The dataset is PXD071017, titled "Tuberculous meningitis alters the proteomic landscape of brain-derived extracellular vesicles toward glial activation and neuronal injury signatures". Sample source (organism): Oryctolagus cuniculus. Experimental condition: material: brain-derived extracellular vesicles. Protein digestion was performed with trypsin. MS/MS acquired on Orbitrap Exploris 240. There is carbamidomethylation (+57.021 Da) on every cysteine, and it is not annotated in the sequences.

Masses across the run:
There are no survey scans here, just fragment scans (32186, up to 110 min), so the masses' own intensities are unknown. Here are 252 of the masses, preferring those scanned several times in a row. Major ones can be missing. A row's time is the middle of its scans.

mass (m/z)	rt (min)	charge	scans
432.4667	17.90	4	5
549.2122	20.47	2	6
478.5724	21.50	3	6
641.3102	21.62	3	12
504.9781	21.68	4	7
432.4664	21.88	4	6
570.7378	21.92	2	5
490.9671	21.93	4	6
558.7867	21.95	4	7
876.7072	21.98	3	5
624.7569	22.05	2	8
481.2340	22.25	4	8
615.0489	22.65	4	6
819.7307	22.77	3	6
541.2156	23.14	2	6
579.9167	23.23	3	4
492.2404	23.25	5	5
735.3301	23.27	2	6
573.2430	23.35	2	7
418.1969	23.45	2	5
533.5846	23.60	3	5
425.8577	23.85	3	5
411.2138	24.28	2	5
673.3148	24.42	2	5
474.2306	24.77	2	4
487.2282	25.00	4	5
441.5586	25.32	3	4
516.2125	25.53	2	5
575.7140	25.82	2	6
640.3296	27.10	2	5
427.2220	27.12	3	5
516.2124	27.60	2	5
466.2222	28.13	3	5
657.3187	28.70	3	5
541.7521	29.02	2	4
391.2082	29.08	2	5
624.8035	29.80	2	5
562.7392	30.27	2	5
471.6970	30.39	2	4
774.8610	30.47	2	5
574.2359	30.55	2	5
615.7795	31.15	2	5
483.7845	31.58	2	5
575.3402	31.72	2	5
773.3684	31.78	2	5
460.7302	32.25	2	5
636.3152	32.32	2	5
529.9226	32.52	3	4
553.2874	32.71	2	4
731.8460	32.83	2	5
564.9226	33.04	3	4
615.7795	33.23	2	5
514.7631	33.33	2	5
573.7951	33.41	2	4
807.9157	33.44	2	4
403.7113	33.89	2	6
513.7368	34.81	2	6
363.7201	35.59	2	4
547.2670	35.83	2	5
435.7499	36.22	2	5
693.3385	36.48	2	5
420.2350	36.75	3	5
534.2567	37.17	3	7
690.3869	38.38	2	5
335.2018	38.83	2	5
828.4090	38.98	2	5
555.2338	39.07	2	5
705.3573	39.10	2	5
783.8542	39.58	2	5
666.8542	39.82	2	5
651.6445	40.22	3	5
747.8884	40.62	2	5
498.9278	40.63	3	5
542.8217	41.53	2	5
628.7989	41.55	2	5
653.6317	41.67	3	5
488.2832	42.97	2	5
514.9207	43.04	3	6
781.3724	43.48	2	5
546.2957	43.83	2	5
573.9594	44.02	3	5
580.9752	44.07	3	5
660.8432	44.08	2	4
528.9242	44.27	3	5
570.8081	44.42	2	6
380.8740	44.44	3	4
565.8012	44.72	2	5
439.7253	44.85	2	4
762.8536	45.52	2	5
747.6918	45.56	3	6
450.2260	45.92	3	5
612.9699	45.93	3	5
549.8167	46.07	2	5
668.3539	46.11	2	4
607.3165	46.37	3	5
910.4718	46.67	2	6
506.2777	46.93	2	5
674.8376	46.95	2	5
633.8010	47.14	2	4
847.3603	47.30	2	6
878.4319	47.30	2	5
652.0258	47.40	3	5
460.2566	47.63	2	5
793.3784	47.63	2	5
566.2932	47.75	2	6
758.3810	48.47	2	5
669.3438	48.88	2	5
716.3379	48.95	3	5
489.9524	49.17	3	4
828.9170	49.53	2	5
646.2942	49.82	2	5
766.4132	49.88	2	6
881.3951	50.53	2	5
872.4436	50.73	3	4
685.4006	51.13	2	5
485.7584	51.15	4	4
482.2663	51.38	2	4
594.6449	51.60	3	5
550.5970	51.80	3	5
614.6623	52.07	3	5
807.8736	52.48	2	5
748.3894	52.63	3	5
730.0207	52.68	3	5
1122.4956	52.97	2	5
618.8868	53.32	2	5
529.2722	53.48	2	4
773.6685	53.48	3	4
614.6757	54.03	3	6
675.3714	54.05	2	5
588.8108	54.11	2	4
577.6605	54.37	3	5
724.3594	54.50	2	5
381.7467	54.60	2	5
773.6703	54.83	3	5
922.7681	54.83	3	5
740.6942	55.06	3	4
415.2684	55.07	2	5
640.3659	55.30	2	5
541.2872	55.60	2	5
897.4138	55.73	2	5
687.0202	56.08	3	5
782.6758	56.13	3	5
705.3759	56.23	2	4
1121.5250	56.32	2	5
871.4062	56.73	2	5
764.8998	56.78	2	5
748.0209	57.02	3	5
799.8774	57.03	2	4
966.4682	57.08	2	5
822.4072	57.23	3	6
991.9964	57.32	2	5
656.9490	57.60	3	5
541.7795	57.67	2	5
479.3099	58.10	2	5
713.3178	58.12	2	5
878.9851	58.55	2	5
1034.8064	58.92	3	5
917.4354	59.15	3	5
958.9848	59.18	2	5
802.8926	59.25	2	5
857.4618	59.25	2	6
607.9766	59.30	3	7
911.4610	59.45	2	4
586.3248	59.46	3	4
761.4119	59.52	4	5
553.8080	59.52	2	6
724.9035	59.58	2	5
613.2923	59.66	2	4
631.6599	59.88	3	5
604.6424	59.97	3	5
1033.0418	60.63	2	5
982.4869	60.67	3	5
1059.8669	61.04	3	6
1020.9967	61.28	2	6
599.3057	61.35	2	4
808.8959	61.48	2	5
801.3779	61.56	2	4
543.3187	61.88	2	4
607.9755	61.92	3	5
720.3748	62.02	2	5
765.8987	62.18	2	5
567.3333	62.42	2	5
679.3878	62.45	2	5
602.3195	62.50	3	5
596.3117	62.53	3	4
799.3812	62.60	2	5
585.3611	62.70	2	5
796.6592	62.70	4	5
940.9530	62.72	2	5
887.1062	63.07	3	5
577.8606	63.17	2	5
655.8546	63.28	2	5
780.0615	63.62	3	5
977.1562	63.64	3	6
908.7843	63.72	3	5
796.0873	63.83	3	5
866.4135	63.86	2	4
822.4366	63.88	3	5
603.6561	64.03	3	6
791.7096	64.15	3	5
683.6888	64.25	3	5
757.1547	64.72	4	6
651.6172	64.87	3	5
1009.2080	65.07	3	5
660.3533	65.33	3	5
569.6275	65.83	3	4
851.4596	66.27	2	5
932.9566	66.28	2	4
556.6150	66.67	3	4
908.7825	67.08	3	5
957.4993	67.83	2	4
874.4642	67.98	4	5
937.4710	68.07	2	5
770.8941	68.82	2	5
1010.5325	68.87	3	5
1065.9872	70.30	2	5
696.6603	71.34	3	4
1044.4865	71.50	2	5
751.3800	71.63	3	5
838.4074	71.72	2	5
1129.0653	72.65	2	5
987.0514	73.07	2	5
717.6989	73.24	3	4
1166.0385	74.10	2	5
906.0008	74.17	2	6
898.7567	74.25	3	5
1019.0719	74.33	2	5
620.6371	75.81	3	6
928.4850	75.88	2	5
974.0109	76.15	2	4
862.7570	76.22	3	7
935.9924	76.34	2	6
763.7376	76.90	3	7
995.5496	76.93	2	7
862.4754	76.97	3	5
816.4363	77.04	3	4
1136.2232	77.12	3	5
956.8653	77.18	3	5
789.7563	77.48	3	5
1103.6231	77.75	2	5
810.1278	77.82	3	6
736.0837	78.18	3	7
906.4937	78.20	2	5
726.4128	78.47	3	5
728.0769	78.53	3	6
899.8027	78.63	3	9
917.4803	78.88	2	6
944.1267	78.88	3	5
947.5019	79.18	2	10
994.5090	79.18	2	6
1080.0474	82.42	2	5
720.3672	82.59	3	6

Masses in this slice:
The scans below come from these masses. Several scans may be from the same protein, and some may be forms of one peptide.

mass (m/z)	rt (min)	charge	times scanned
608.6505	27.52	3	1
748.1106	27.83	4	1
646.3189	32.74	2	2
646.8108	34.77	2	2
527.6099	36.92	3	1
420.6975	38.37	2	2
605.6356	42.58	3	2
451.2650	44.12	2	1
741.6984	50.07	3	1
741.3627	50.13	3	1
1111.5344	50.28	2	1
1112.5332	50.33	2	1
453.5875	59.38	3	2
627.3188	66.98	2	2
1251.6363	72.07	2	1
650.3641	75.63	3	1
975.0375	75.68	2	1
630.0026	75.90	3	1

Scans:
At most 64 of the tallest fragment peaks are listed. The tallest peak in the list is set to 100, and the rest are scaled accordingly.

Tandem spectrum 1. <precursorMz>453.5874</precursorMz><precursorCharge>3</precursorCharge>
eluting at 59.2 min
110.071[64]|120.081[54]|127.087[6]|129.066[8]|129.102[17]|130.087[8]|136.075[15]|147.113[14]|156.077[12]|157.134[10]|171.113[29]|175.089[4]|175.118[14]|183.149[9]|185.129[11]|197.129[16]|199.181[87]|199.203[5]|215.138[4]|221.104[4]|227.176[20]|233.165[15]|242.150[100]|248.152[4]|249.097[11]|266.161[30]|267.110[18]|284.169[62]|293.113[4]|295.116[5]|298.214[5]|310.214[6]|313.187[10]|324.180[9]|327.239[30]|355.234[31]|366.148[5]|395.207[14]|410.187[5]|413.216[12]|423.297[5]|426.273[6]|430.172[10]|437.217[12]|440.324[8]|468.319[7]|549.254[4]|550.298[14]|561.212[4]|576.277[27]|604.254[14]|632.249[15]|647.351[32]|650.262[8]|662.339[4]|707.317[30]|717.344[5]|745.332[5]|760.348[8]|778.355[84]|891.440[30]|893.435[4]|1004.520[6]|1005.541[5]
Explained peaks:
| m/z | ion |
|---|---|
| 175.12 | y1 |
| 891.44 | y7 |
| 1004.52 | y8 |
| 242.15 | b2 |
| 355.23 | b3 |
| 468.32 | b4 |
| 437.22 | y7-H2O++ |
| 550.30 | y9-H2O++ |
| 327.24 | a3 |
| 440.32 | a4 |
Peptide matches:
- QILLQTQLMDR, secure, 99%

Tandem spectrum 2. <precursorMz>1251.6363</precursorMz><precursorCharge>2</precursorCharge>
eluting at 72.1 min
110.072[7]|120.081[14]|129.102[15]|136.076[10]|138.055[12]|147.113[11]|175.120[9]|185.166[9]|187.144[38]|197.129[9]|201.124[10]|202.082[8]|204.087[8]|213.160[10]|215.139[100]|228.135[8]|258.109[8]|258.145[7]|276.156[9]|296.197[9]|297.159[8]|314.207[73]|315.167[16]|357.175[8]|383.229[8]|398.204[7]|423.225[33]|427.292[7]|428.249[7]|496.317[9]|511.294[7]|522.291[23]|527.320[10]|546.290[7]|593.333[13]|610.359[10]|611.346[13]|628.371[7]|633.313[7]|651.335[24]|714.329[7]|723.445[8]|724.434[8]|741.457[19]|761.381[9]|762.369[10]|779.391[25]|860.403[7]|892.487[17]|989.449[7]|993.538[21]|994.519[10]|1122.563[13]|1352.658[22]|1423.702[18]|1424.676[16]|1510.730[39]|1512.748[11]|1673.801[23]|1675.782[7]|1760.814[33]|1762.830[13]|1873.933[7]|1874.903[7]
Explained peaks: none made
Peptide matches: no peptide assigned

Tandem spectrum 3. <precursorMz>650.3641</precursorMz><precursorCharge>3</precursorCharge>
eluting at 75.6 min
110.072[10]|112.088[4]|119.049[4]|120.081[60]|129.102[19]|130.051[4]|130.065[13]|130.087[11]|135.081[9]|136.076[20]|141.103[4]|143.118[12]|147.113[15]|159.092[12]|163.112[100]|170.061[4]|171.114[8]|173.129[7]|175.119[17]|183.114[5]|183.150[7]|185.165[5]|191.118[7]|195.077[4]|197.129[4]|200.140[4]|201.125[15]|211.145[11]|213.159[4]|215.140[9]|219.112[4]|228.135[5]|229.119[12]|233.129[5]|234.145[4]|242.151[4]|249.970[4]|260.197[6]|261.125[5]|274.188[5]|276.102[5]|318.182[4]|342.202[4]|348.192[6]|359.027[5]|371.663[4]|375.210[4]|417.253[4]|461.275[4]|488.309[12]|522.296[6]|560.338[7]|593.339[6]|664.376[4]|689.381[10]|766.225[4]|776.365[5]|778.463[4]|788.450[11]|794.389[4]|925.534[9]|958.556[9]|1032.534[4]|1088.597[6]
Explained peaks:
| m/z | ion |
|---|---|
| 147.11 | y1 |
| 234.15 | y2 |
| 348.19 | y3 |
| 461.28 | y4 |
| 560.34 | y5 |
| 689.38 | y6 |
| 788.45 | y7 |
| 958.56 | y9 |
| 318.18 | b3 |
| 417.25 | b4 |
| 129.10 | y1-H2O |
| 130.09 | y1-NH3 |
| 776.37 | b7-NH3 |
| 342.20 | internal-IVE |
| 120.08 | imm(F) |
Peptide matches:
- FGLVFDNVVGIVEVINSK, secure, 99%

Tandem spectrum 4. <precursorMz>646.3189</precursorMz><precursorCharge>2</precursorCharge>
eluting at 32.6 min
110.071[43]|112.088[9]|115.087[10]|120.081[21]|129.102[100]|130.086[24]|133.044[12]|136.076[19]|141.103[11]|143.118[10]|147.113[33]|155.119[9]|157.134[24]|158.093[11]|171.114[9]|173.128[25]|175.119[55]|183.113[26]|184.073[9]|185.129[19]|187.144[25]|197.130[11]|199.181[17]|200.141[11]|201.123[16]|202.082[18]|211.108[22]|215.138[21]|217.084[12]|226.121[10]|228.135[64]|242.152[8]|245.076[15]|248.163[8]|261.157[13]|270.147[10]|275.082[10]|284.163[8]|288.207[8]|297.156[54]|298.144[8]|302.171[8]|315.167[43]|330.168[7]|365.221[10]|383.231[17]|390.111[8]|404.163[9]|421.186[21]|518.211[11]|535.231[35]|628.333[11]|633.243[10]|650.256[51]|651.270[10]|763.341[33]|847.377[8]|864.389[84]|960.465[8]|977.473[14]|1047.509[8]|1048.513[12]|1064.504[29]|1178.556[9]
Explained peaks:
| m/z | ion |
|---|---|
| 147.11 | y1 |
| 261.16 | y2 |
| 421.19 | y3 |
| 535.23 | y4 |
| 650.26 | y5 |
| 763.34 | y6 |
| 864.39 | y7 |
| 977.47 | y8 |
| 1064.50 | y9 |
| 1178.56 | y10 |
| 228.14 | b2 |
| 315.17 | b3 |
| 129.10 | y1-H2O |
| 130.09 | y1-NH3 |
| 404.16 | y3-NH3 |
| 211.11 | b2-NH3 |
| 297.16 | b3-H2O |
| 200.14 | a2 |
| 173.13 | internal-SI-CO |
| 183.11 | internal-SI-H2O |
| 184.07 | internal-NS-H2O |
| 187.14 | internal-IT-CO |
| 197.13 | internal-IT-H2O |
| 201.12 | internal-SI |
| 202.08 | internal-NS |
| 215.14 | internal-IT |
| 275.08 | internal-NC |
| 284.16 | internal-SIT-H2O |
| 302.17 | internal-SIT |
| 330.17 | internal-TID |
| 390.11 | internal-DNC |
| 133.04 | imm(C(cam)) |
Peptide matches:
- INSITIDNCNK, secure, 99%

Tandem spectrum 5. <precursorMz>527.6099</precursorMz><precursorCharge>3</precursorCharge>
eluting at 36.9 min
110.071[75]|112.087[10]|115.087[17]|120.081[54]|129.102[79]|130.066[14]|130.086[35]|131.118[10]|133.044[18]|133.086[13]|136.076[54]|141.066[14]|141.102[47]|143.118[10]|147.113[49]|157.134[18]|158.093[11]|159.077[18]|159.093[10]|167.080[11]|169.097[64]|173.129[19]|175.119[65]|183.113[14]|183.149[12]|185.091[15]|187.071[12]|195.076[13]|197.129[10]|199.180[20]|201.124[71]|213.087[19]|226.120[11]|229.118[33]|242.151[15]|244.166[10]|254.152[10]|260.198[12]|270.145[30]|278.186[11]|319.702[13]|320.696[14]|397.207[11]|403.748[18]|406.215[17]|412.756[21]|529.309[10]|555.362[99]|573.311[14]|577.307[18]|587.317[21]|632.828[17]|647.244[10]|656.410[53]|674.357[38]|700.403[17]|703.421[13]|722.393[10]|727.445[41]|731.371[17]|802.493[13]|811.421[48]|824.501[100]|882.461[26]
Explained peaks:
| m/z | ion |
|---|---|
| 175.12 | y1 |
| 573.31 | y5 |
| 674.36 | y6 |
| 811.42 | y7 |
| 406.22 | y7++ |
| 882.46 | y8 |
| 577.31 | y11++ |
| 187.07 | b2 |
| 632.83 | b12++ |
| 158.09 | y1-NH3 |
| 397.21 | y7-H2O++ |
| 159.08 | a2 |
| 110.07 | imm(H) |
| 112.09 | imm(R-NH3) |
Peptide matches:
- ADLQSALAHTQQAAR, secure, 99%

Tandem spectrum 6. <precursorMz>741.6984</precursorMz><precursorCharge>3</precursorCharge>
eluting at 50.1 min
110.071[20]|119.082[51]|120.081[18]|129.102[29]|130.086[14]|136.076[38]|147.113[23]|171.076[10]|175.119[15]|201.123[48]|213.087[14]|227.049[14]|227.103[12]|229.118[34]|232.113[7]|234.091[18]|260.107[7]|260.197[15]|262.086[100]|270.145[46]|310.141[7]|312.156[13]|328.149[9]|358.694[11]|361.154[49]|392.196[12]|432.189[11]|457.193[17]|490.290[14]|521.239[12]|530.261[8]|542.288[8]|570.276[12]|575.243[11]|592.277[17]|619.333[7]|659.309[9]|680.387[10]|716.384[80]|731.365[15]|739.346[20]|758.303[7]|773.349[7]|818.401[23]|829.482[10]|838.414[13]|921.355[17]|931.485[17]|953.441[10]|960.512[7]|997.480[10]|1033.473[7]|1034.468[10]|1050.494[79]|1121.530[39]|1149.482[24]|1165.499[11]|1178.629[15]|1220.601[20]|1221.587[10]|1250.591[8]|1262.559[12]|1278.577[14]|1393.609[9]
Explained peaks:
| m/z | ion |
|---|---|
| 147.11 | y1 |
| 260.20 | y2 |
| 490.29 | y4 |
| 619.33 | y5 |
| 716.38 | y6 |
| 358.69 | y6++ |
| 829.48 | y7 |
| 960.51 | y8 |
| 997.48 | y16++ |
| 229.12 | b2 |
| 1034.47 | b8 |
| 1149.48 | b9 |
| 575.24 | b9++ |
| 1262.56 | b10 |
| 1393.61 | b11 |
| 129.10 | y1-H2O |
| 130.09 | y1-NH3 |
| 201.12 | a2 |
| 310.14 | internal-PET-H2O |
| 328.15 | internal-PET |
| 457.19 | internal-PETE |
| 570.28 | internal-PETEL |
| 136.08 | imm(Y) |
Peptide matches:
- VEYQEDRNDLMIPETELK as its M+1 isotope, secure, 99%

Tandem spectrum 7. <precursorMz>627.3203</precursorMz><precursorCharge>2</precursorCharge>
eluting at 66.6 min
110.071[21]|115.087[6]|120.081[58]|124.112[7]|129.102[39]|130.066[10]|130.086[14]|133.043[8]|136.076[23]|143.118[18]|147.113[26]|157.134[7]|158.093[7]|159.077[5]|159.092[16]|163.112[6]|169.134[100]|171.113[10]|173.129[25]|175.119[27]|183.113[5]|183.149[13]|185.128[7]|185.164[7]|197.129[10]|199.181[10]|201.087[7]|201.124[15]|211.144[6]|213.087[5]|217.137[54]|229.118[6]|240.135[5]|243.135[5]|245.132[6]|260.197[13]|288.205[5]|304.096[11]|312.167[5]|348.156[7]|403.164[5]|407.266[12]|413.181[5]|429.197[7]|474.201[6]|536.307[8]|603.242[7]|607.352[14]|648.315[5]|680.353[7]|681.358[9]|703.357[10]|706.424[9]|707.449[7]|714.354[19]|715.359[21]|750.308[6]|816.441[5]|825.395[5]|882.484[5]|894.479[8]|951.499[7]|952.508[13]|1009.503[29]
Explained peaks:
| m/z | ion |
|---|---|
| 147.11 | y1 |
| 260.20 | y2 |
| 407.27 | y3 |
| 536.31 | y4 |
| 607.35 | y5 |
| 894.48 | y8 |
| 1009.50 | y9 |
| 245.13 | b2 |
| 129.10 | y1-H2O |
| 130.09 | y1-NH3 |
| 217.14 | a2 |
| 304.10 | internal-MN(+0.98)G |
| 348.16 | internal-AEF |
| 403.16 | internal-N(+0.98)GMV |
| 120.08 | imm(F) |
Peptide matches:
- LMN(+0.98)GMVAEFLK, probable, 90%

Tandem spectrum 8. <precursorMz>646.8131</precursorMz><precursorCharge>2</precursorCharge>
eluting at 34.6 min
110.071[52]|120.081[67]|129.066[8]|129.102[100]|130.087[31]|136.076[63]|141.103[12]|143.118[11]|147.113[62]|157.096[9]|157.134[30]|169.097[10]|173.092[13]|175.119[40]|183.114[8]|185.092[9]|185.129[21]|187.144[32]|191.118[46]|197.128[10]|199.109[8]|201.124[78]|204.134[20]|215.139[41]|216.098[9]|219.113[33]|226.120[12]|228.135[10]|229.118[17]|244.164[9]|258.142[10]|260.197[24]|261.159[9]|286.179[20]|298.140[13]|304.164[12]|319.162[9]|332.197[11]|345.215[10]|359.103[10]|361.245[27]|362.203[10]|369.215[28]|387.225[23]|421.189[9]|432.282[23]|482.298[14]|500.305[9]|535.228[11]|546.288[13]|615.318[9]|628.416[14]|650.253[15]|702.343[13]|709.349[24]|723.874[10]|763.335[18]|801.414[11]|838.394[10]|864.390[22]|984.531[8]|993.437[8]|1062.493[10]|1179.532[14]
Compared with scan 4, this peptide measures about 0.99 Da heavier. Shared peaks include that scan's y1, y2, y3, y4, y5, y6 and y7. Moved by the same mass: that scan's b2 to 229.12, y10 to 1179.53.
Explained peaks:
| m/z | ion |
|---|---|
| 147.11 | y1 |
| 261.16 | y2 |
| 421.19 | y3 |
| 535.23 | y4 |
| 650.25 | y5 |
| 763.34 | y6 |
| 864.39 | y7 |
| 1179.53 | y10 |
| 229.12 | b2 |
| 129.10 | y1-H2O |
| 130.09 | y1-NH3 |
| 298.14 | b3-H2O |
| 201.12 | a2 |
Peptide matches:
- IN(+0.98)SITIDNCNK, secure, 99%

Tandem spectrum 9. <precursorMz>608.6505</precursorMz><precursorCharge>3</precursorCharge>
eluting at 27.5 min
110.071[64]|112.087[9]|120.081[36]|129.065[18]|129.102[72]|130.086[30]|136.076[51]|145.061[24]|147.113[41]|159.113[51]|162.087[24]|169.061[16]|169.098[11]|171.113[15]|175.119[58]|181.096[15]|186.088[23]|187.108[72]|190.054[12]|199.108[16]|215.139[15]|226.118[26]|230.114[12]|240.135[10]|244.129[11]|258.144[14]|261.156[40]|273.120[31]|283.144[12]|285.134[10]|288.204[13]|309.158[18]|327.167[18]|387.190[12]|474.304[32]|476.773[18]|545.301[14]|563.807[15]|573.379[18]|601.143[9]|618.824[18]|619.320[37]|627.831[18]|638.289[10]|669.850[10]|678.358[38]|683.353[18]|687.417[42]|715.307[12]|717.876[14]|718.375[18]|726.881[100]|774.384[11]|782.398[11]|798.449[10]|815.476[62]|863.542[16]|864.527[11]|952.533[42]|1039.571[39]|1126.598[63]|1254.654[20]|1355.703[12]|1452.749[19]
Explained peaks:
| m/z | ion |
|---|---|
| 175.12 | y1 |
| 288.20 | y2 |
| 474.30 | y4 |
| 573.38 | y5 |
| 687.42 | y6 |
| 815.48 | y7 |
| 952.53 | y8 |
| 476.77 | y8++ |
| 1039.57 | y9 |
| 1126.60 | y10 |
| 563.81 | y10++ |
| 1254.65 | y11 |
| 627.83 | y11++ |
| 1355.70 | y12 |
| 678.36 | y12++ |
| 1452.75 | y13 |
| 726.88 | y13++ |
| 187.11 | b2 |
| 244.13 | b3 |
| 798.45 | y7-NH3 |
| 618.82 | y11-H2O++ |
| 619.32 | y11-NH3++ |
| 669.85 | y12-NH3++ |
| 717.88 | y13-H2O++ |
| 718.38 | y13-NH3++ |
| 782.40 | y14-NH3++ |
| 169.10 | b2-H2O |
| 226.12 | b3-H2O |
| 159.11 | a2 |
| 145.06 | internal-SG |
| 171.11 | internal-PT-CO |
| 181.10 | internal-PT-H2O |
| 186.09 | internal-GQ |
| 199.11 | internal-PT |
| 230.11 | internal-TQ |
| 273.12 | internal-SGQ |
| 309.16 | internal-QPT-H2O |
| 327.17 | internal-QPT |
| 638.29 | internal-PTQSSH |
| 110.07 | imm(H) |
| 112.09 | imm(R-NH3) |
Peptide matches:
- VSGQPTQSSHQNVSVLR, secure, 99%

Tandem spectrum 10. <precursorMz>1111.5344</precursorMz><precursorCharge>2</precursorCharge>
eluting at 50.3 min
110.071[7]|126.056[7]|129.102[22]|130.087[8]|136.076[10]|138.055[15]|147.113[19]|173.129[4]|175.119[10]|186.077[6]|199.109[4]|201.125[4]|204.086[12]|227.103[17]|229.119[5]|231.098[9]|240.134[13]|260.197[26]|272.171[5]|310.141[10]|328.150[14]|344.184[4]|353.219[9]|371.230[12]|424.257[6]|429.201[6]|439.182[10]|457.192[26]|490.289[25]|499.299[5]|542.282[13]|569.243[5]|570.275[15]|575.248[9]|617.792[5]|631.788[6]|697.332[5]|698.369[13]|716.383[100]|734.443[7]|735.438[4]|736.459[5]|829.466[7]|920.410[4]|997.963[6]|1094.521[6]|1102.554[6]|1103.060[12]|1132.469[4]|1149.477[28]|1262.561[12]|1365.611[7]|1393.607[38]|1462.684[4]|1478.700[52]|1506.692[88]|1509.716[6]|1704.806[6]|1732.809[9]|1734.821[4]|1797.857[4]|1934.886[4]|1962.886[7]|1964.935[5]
Explained peaks:
| m/z | ion |
|---|---|
| 147.11 | y1 |
| 260.20 | y2 |
| 490.29 | y4 |
| 716.38 | y6 |
| 829.47 | y7 |
| 229.12 | b2 |
| 920.41 | b7 |
| 1149.48 | b9 |
| 575.25 | b9++ |
| 1262.56 | b10 |
| 631.79 | b10++ |
| 1393.61 | b11 |
| 1506.69 | b12 |
| 1962.89 | b16 |
| 129.10 | y1-H2O |
| 130.09 | y1-NH3 |
| 371.23 | y3-H2O |
| 698.37 | y6-H2O |
| 201.13 | a2 |
| 1365.61 | a11 |
| 1478.70 | a12 |
| 1934.89 | a16 |
| 199.11 | internal-PE-CO |
| 227.10 | internal-PE |
| 231.10 | internal-ET |
| 310.14 | internal-PET-H2O |
| 328.15 | internal-PET |
| 344.18 | internal-TEL |
| 457.19 | internal-PETE |
| 570.28 | internal-PETEL |
| 136.08 | imm(Y) |
Peptide matches:
- VEYQEDRNDLMIPETELK, secure, 99%

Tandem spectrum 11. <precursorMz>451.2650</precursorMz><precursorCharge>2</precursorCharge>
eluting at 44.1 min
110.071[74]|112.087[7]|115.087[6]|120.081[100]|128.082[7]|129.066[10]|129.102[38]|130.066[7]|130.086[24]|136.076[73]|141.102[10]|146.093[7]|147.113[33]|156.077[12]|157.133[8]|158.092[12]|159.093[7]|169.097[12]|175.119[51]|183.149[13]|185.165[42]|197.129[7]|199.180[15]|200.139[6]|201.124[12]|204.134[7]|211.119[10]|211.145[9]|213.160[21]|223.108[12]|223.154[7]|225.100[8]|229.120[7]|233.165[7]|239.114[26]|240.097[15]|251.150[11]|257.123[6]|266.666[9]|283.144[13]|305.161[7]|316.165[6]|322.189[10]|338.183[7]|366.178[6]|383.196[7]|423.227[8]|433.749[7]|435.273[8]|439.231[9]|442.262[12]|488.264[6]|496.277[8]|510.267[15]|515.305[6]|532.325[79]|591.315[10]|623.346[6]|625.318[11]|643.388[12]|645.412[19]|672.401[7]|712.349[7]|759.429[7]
Explained peaks:
| m/z | ion |
|---|---|
| 175.12 | y1 |
| 322.19 | y2 |
| 435.27 | y3 |
| 532.33 | y4 |
| 266.67 | y4++ |
| 645.41 | y5 |
| 257.12 | b2 |
| 158.09 | y1-NH3 |
| 305.16 | y2-NH3 |
| 515.31 | y4-NH3 |
| 239.11 | b2-H2O |
| 240.10 | b2-NH3 |
| 442.26 | precursor-H2O++ |
| 112.09 | imm(R-NH3) |
| 120.08 | imm(F) |
Peptide matches:
- QQIPIFR, secure, 99%

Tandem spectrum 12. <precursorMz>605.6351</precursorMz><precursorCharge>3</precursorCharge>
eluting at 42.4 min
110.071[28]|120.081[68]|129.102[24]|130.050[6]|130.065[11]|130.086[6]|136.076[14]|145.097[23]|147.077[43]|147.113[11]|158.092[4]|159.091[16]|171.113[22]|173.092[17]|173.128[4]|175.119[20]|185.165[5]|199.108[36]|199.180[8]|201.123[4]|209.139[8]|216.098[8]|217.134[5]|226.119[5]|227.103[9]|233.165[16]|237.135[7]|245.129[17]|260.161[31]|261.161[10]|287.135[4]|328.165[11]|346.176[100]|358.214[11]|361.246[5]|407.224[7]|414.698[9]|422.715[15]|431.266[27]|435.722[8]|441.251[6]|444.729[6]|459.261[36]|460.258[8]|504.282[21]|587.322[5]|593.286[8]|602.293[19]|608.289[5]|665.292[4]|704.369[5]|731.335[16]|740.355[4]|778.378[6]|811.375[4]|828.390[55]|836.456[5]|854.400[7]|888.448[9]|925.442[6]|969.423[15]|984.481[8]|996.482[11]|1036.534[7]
Explained peaks:
| m/z | ion |
|---|---|
| 175.12 | y1 |
| 602.29 | y4 |
| 731.34 | y5 |
| 828.39 | y6 |
| 414.70 | y6++ |
| 984.48 | y8 |
| 237.14 | b2 |
| 888.45 | b8 |
| 444.73 | b8++ |
| 158.09 | y1-NH3 |
| 435.72 | b8-H2O++ |
| 209.14 | a2 |
| 110.07 | imm(H) |
| 136.08 | imm(Y) |
| 159.09 | imm(W) |
Peptide matches:
- HVLHGTWGVPEYTYR, secure, 99%

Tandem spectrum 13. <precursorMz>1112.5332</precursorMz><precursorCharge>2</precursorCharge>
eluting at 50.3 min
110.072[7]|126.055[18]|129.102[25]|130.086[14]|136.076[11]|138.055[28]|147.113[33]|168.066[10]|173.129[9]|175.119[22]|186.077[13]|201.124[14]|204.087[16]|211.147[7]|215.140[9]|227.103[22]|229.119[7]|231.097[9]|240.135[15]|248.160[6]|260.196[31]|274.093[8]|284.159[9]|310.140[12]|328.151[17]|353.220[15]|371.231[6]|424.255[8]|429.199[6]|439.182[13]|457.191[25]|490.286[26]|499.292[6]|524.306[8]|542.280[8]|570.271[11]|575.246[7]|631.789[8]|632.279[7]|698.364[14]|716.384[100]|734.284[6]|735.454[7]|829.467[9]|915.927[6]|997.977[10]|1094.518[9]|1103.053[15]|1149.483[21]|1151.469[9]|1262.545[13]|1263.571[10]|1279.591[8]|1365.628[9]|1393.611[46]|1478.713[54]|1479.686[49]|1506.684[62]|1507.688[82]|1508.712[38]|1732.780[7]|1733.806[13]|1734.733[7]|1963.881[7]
Explained peaks:
| m/z | ion |
|---|---|
| 147.11 | y1 |
| 260.20 | y2 |
| 490.29 | y4 |
| 716.38 | y6 |
| 829.47 | y7 |
| 229.12 | b2 |
| 1149.48 | b9 |
| 575.25 | b9++ |
| 1262.55 | b10 |
| 631.79 | b10++ |
| 1393.61 | b11 |
| 1506.68 | b12 |
| 1732.78 | b14 |
| 129.10 | y1-H2O |
| 130.09 | y1-NH3 |
| 371.23 | y3-H2O |
| 698.36 | y6-H2O |
| 201.12 | a2 |
| 310.14 | internal-PET-H2O |
| 328.15 | internal-PET |
| 457.19 | internal-PETE |
| 136.08 | imm(Y) |
| 1507.69 | b12 iso1 |
Peptide matches:
- VEYQEDRNDLMIPETELK as its M+2 isotope, probable, 90%

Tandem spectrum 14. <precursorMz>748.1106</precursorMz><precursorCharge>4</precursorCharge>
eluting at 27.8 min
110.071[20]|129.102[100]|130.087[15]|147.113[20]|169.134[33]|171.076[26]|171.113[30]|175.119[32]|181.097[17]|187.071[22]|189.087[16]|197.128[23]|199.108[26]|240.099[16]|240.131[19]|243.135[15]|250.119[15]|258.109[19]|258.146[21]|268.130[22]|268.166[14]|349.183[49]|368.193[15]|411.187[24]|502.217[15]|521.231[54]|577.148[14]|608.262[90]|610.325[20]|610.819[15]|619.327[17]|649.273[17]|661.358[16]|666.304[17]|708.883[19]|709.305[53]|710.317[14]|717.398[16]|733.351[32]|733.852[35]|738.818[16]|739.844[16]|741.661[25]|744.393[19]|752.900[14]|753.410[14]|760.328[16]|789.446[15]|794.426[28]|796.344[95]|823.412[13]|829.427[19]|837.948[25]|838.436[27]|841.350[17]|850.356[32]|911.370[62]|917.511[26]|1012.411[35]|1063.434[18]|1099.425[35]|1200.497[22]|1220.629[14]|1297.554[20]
Explained peaks:
| m/z | ion |
|---|---|
| 175.12 | y1 |
| 349.18 | y3 |
| 521.23 | y5 |
| 608.26 | y6 |
| 709.31 | y7 |
| 796.34 | y8 |
| 911.37 | y9 |
| 1012.41 | y10 |
| 1200.50 | y12 |
| 1297.55 | y13 |
| 649.27 | y13++ |
| 258.11 | b2 |
| 619.33 | b11++ |
| 717.40 | b13++ |
| 752.90 | b14++ |
| 240.10 | b2-H2O |
| 368.19 | b3-H2O |
| 666.30 | b6-NH3 |
| 1220.63 | b11-NH3 |
| 610.33 | b11-H2O++ |
| 610.82 | b11-NH3++ |
| 708.88 | b13-NH3++ |
| 744.39 | b14-NH3++ |
| 794.43 | b15-H2O++ |
| 837.95 | b16-H2O++ |
| 838.44 | b16-NH3++ |
| 169.13 | internal-PV-CO |
| 171.08 | internal-TS-H2O |
| 171.11 | internal-VA |
| 181.10 | internal-TP-H2O |
| 189.09 | internal-TS |
| 197.13 | internal-PV |
| 199.11 | internal-TP |
| 258.15 | internal-EK |
| 268.17 | internal-PVA |
| 502.22 | internal-PTSTD |
Peptide matches:
- QEKPAEKPVETPVATSPTSTDSTSGDSSR, secure, 99%

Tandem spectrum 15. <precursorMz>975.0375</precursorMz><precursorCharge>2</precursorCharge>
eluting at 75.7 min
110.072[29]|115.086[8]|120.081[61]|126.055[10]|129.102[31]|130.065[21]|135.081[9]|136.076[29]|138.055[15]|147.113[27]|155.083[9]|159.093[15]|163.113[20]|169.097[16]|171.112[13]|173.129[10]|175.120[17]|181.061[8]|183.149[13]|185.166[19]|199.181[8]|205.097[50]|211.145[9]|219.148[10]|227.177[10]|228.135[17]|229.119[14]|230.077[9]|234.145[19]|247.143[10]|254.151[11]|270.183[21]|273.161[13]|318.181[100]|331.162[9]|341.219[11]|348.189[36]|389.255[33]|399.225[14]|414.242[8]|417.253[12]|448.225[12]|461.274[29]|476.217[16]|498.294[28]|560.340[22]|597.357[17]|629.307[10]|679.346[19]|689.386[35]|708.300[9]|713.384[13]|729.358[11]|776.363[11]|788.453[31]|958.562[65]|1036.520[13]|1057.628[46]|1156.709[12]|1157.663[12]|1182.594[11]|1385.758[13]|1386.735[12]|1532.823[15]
Same neutral mass as scan 3, at another charge and at about the same time. Shared peaks include scan 3's y1, y2, y3, y4, y5, y6, y7 and y9.
Explained peaks:
| m/z | ion |
|---|---|
| 147.11 | y1 |
| 234.15 | y2 |
| 348.19 | y3 |
| 461.27 | y4 |
| 560.34 | y5 |
| 689.39 | y6 |
| 788.45 | y7 |
| 958.56 | y9 |
| 1057.63 | y10 |
| 1156.71 | y11 |
| 1385.76 | y13 |
| 1532.82 | y14 |
| 205.10 | b2 |
| 318.18 | b3 |
| 417.25 | b4 |
| 679.35 | b6 |
| 129.10 | y1-H2O |
| 331.16 | y3-NH3 |
| 776.36 | b7-NH3 |
| 389.26 | a4 |
| 171.11 | internal-GL |
| 219.15 | internal-VF-CO |
| 228.14 | internal-IN |
| 229.12 | internal-VE |
| 230.08 | internal-DN |
| 247.14 | internal-VF |
| 270.18 | internal-GLV |
| 399.23 | internal-GIVE |
| 476.22 | internal-VFDN |
| 120.08 | imm(F) |
Peptide matches:
- FGLVFDNVVGIVEVINSK, secure, 99%

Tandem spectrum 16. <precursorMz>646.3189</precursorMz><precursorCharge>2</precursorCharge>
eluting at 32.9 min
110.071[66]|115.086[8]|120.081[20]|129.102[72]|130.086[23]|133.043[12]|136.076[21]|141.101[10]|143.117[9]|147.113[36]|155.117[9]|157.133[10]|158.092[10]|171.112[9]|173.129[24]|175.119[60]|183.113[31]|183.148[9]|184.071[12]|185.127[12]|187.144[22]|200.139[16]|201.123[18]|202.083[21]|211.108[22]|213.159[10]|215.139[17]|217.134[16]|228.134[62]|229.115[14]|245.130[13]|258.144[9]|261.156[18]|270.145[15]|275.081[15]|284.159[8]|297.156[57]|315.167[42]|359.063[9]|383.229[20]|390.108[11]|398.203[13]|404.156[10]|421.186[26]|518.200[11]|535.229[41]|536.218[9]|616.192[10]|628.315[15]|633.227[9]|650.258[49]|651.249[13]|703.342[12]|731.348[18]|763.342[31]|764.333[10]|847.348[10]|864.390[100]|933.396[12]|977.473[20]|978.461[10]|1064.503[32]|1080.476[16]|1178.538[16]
Same precursor as scan 4 and at about the same time. The peaks in common include scan 4's y3, y4, y5, y6, y7, y8, y9 and y10.
Explained peaks:
| m/z | ion |
|---|---|
| 147.11 | y1 |
| 261.16 | y2 |
| 421.19 | y3 |
| 535.23 | y4 |
| 650.26 | y5 |
| 763.34 | y6 |
| 864.39 | y7 |
| 977.47 | y8 |
| 1064.50 | y9 |
| 1178.54 | y10 |
| 228.13 | b2 |
| 315.17 | b3 |
| 129.10 | y1-H2O |
| 130.09 | y1-NH3 |
| 404.16 | y3-NH3 |
| 518.20 | y4-NH3 |
| 633.23 | y5-NH3 |
| 211.11 | b2-NH3 |
| 297.16 | b3-H2O |
| 200.14 | a2 |
| 173.13 | internal-SI-CO |
| 183.11 | internal-SI-H2O |
| 184.07 | internal-NS-H2O |
| 187.14 | internal-IT-CO |
| 201.12 | internal-SI |
| 202.08 | internal-NS |
| 215.14 | internal-IT |
| 275.08 | internal-NC |
| 390.11 | internal-DNC |
| 133.04 | imm(C(cam)) |
Peptide matches:
- INSITIDNCNK, secure, 99%

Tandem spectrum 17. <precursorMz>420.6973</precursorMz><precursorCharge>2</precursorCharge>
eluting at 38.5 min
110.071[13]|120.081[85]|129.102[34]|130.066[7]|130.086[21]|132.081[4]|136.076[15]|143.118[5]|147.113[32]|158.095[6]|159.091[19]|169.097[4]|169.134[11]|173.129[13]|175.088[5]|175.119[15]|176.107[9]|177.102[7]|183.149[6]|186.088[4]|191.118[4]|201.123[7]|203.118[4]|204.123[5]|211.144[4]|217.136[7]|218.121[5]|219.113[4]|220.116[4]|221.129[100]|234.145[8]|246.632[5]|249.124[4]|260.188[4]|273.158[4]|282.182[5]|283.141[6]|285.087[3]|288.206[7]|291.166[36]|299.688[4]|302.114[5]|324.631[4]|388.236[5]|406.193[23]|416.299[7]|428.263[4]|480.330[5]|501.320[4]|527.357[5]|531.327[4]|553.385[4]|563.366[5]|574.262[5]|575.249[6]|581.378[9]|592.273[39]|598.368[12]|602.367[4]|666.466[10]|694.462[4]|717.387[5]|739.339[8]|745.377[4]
Explained peaks:
| m/z | ion |
|---|---|
| 147.11 | y1 |
| 234.15 | y2 |
| 291.17 | y3 |
| 406.19 | y4 |
| 592.27 | y5 |
| 739.34 | y6 |
| 249.12 | b2 |
| 129.10 | y1-H2O |
| 130.09 | y1-NH3 |
| 273.16 | y3-H2O |
| 574.26 | y5-H2O |
| 575.25 | y5-NH3 |
| 221.13 | a2 |
| 302.11 | internal-WD |
| 120.08 | imm(F) |
| 159.09 | imm(W) |
Peptide matches:
- TFWDGSK, secure, 99%

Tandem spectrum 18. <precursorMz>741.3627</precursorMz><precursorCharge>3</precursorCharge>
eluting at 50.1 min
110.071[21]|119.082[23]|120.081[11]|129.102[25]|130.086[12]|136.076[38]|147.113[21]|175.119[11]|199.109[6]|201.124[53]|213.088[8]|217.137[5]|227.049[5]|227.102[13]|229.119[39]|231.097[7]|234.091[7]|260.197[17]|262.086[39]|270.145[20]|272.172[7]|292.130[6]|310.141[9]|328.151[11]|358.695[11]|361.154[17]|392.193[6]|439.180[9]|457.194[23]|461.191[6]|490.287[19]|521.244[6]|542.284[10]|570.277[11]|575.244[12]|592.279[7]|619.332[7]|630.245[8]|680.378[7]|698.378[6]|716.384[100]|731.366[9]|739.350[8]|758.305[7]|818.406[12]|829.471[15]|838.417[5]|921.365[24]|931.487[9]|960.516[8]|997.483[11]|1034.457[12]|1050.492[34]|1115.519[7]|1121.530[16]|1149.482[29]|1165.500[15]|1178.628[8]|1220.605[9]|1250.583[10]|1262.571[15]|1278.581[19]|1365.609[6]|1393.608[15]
Same neutral mass as scan 10, at another charge and at about the same time. The peaks in common include scan 10's b9++, b10, b11, y1, y2, y4, y6 and y7.
Explained peaks:
| m/z | ion |
|---|---|
| 147.11 | y1 |
| 260.20 | y2 |
| 490.29 | y4 |
| 619.33 | y5 |
| 716.38 | y6 |
| 358.70 | y6++ |
| 829.47 | y7 |
| 960.52 | y8 |
| 997.48 | y16++ |
| 229.12 | b2 |
| 1034.46 | b8 |
| 1149.48 | b9 |
| 575.24 | b9++ |
| 1262.57 | b10 |
| 1393.61 | b11 |
| 129.10 | y1-H2O |
| 130.09 | y1-NH3 |
| 698.38 | y6-H2O |
| 201.12 | a2 |
| 1365.61 | a11 |
| 199.11 | internal-PE-CO |
| 213.09 | internal-ET-H2O |
| 227.10 | internal-PE |
| 231.10 | internal-ET |
| 292.13 | internal-YQ |
| 310.14 | internal-PET-H2O |
| 328.15 | internal-PET |
| 457.19 | internal-PETE |
| 570.28 | internal-PETEL |
| 136.08 | imm(Y) |
Peptide matches:
- VEYQEDRNDLMIPETELK, secure, 99%
Probable second peptide in the scan: TCVAPDVFAENMK (2+), giving b2 262.09, b3 361.15, y5 592.28, y6 739.35, y7 838.42, y9 1050.49, y10 1121.53, y11 1220.61

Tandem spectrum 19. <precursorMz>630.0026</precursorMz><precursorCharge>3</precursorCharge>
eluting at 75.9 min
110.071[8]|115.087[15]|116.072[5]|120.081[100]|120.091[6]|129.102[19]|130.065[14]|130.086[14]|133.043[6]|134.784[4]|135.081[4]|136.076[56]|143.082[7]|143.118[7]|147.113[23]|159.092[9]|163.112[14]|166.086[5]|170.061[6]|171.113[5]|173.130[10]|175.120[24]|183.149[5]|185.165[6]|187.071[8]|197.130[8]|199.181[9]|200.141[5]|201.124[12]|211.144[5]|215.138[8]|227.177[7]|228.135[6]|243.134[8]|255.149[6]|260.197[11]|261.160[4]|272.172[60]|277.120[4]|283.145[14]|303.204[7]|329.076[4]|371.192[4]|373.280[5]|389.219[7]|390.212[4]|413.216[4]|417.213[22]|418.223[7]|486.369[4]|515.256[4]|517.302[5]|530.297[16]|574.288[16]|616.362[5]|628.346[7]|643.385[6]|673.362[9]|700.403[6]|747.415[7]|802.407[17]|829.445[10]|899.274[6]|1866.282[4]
Explained peaks:
| m/z | ion |
|---|---|
| 147.11 | y1 |
| 260.20 | y2 |
| 373.28 | y3 |
| 616.36 | y5 |
| 515.26 | b11++ |
| 129.10 | y1-H2O |
| 130.09 | y1-NH3 |
| 255.15 | b3-H2O |
| 159.09 | imm(W) |
Peptide matches:
- KSGWAGLQGSGDKNELLK, favoured, 80%

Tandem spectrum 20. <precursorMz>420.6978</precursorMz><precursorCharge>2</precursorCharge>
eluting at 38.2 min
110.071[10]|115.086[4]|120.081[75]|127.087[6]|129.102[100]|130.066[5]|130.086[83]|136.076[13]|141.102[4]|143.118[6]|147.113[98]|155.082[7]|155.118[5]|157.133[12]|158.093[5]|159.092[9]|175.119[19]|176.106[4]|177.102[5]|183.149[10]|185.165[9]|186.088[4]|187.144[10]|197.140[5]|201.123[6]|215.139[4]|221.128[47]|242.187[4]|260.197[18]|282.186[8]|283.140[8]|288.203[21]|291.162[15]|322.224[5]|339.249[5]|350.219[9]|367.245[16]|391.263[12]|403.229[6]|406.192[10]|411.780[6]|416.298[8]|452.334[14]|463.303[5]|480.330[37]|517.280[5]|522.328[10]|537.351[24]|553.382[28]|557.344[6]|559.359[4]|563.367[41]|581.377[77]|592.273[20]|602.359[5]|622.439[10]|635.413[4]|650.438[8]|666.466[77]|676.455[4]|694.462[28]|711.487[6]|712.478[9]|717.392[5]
Same precursor as scan 17 and at about the same time. The peaks in common include scan 17's y1, y3, y4 and y5.
Explained peaks:
| m/z | ion |
|---|---|
| 147.11 | y1 |
| 291.16 | y3 |
| 406.19 | y4 |
| 592.27 | y5 |
| 129.10 | y1-H2O |
| 130.09 | y1-NH3 |
| 221.13 | a2 |
| 120.08 | imm(F) |
| 159.09 | imm(W) |
Peptide matches:
- TFWDGSK, secure, 99%

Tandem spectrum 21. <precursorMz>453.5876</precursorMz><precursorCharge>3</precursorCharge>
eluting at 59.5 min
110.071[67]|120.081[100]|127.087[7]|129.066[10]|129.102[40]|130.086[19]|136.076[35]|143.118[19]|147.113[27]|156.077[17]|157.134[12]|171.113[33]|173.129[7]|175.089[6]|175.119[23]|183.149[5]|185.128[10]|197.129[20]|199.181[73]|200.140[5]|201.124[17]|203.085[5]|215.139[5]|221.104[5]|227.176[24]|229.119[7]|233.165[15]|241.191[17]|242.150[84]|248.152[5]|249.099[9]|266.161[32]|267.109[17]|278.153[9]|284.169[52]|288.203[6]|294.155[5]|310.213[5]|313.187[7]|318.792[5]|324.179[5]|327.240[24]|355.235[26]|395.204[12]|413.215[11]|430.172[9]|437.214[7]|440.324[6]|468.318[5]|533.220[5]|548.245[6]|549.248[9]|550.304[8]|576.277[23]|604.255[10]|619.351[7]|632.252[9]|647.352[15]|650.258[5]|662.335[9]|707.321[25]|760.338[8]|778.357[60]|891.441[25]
Same precursor as scan 1 and at about the same time. The peaks in common include that scan's b2, b3, b4, y1 and y7.
Explained peaks:
| m/z | ion |
|---|---|
| 175.12 | y1 |
| 662.34 | y5 |
| 891.44 | y7 |
| 242.15 | b2 |
| 355.24 | b3 |
| 468.32 | b4 |
| 437.21 | y7-H2O++ |
| 550.30 | y9-H2O++ |
| 327.24 | a3 |
| 440.32 | a4 |
Peptide matches:
- QILLQTQLMDR, secure, 98%

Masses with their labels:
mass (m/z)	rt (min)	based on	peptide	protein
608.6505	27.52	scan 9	VSGQPTQSSHQNVSVLR	THY1
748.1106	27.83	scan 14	QEKPAEKPVETPVATSPTSTDSTSGDSSR	RAD23B
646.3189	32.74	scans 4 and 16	INSITIDNCNK	CAP2
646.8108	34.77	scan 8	IN(+0.98)SITIDNCNK	CAP2
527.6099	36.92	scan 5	ADLQSALAHTQQAAR	GOLGA2
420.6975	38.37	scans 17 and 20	TFWDGSK	CAP2
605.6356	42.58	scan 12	HVLHGTWGVPEYTYR	THY1
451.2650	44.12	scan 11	QQIPIFR	NIT2
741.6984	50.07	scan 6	VEYQEDRNDLMIPETELK as its M+1 isotope	CAP2
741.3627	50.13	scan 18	VEYQEDRNDLMIPETELK	CAP2
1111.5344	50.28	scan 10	VEYQEDRNDLMIPETELK	CAP2
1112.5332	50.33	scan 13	VEYQEDRNDLMIPETELK as its M+2 isotope	CAP2
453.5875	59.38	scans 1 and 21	QILLQTQLMDR	GOLGA2
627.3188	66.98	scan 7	LMN(+0.98)GMVAEFLK	CAP2
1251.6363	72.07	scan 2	unknown	-
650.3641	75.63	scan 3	FGLVFDNVVGIVEVINSK	CAP2
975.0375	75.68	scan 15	FGLVFDNVVGIVEVINSK	CAP2
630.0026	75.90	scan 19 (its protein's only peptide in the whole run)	KSGWAGLQGSGDKNELLK (uncertain)	NOS1, if the peptide is right (rests on one peptide)

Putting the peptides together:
- Scans 1, 5 and 21: 2 peptides of Golgin subfamily A conserved domain-containing protein (GOLGA2, A0A5F9DRK2). These scans cover residues 213-227 and 631-641 of its 981 residues.
- Scans 3, 4, 6, 7, 8, 10, 13, 15, 16, 17, 18 and 20: 5 peptides of Adenylyl cyclase-associated protein (CAP2, G1SG83). These scans cover residues 62-72, 343-360, 379-407 and 470-476 of its 486 residues.
- Scans 9 and 12: 2 peptides of Thy-1 membrane glycoprotein (THY1, G1STP9). These scans cover residues 61-75 and 108-124 of its 161 residues.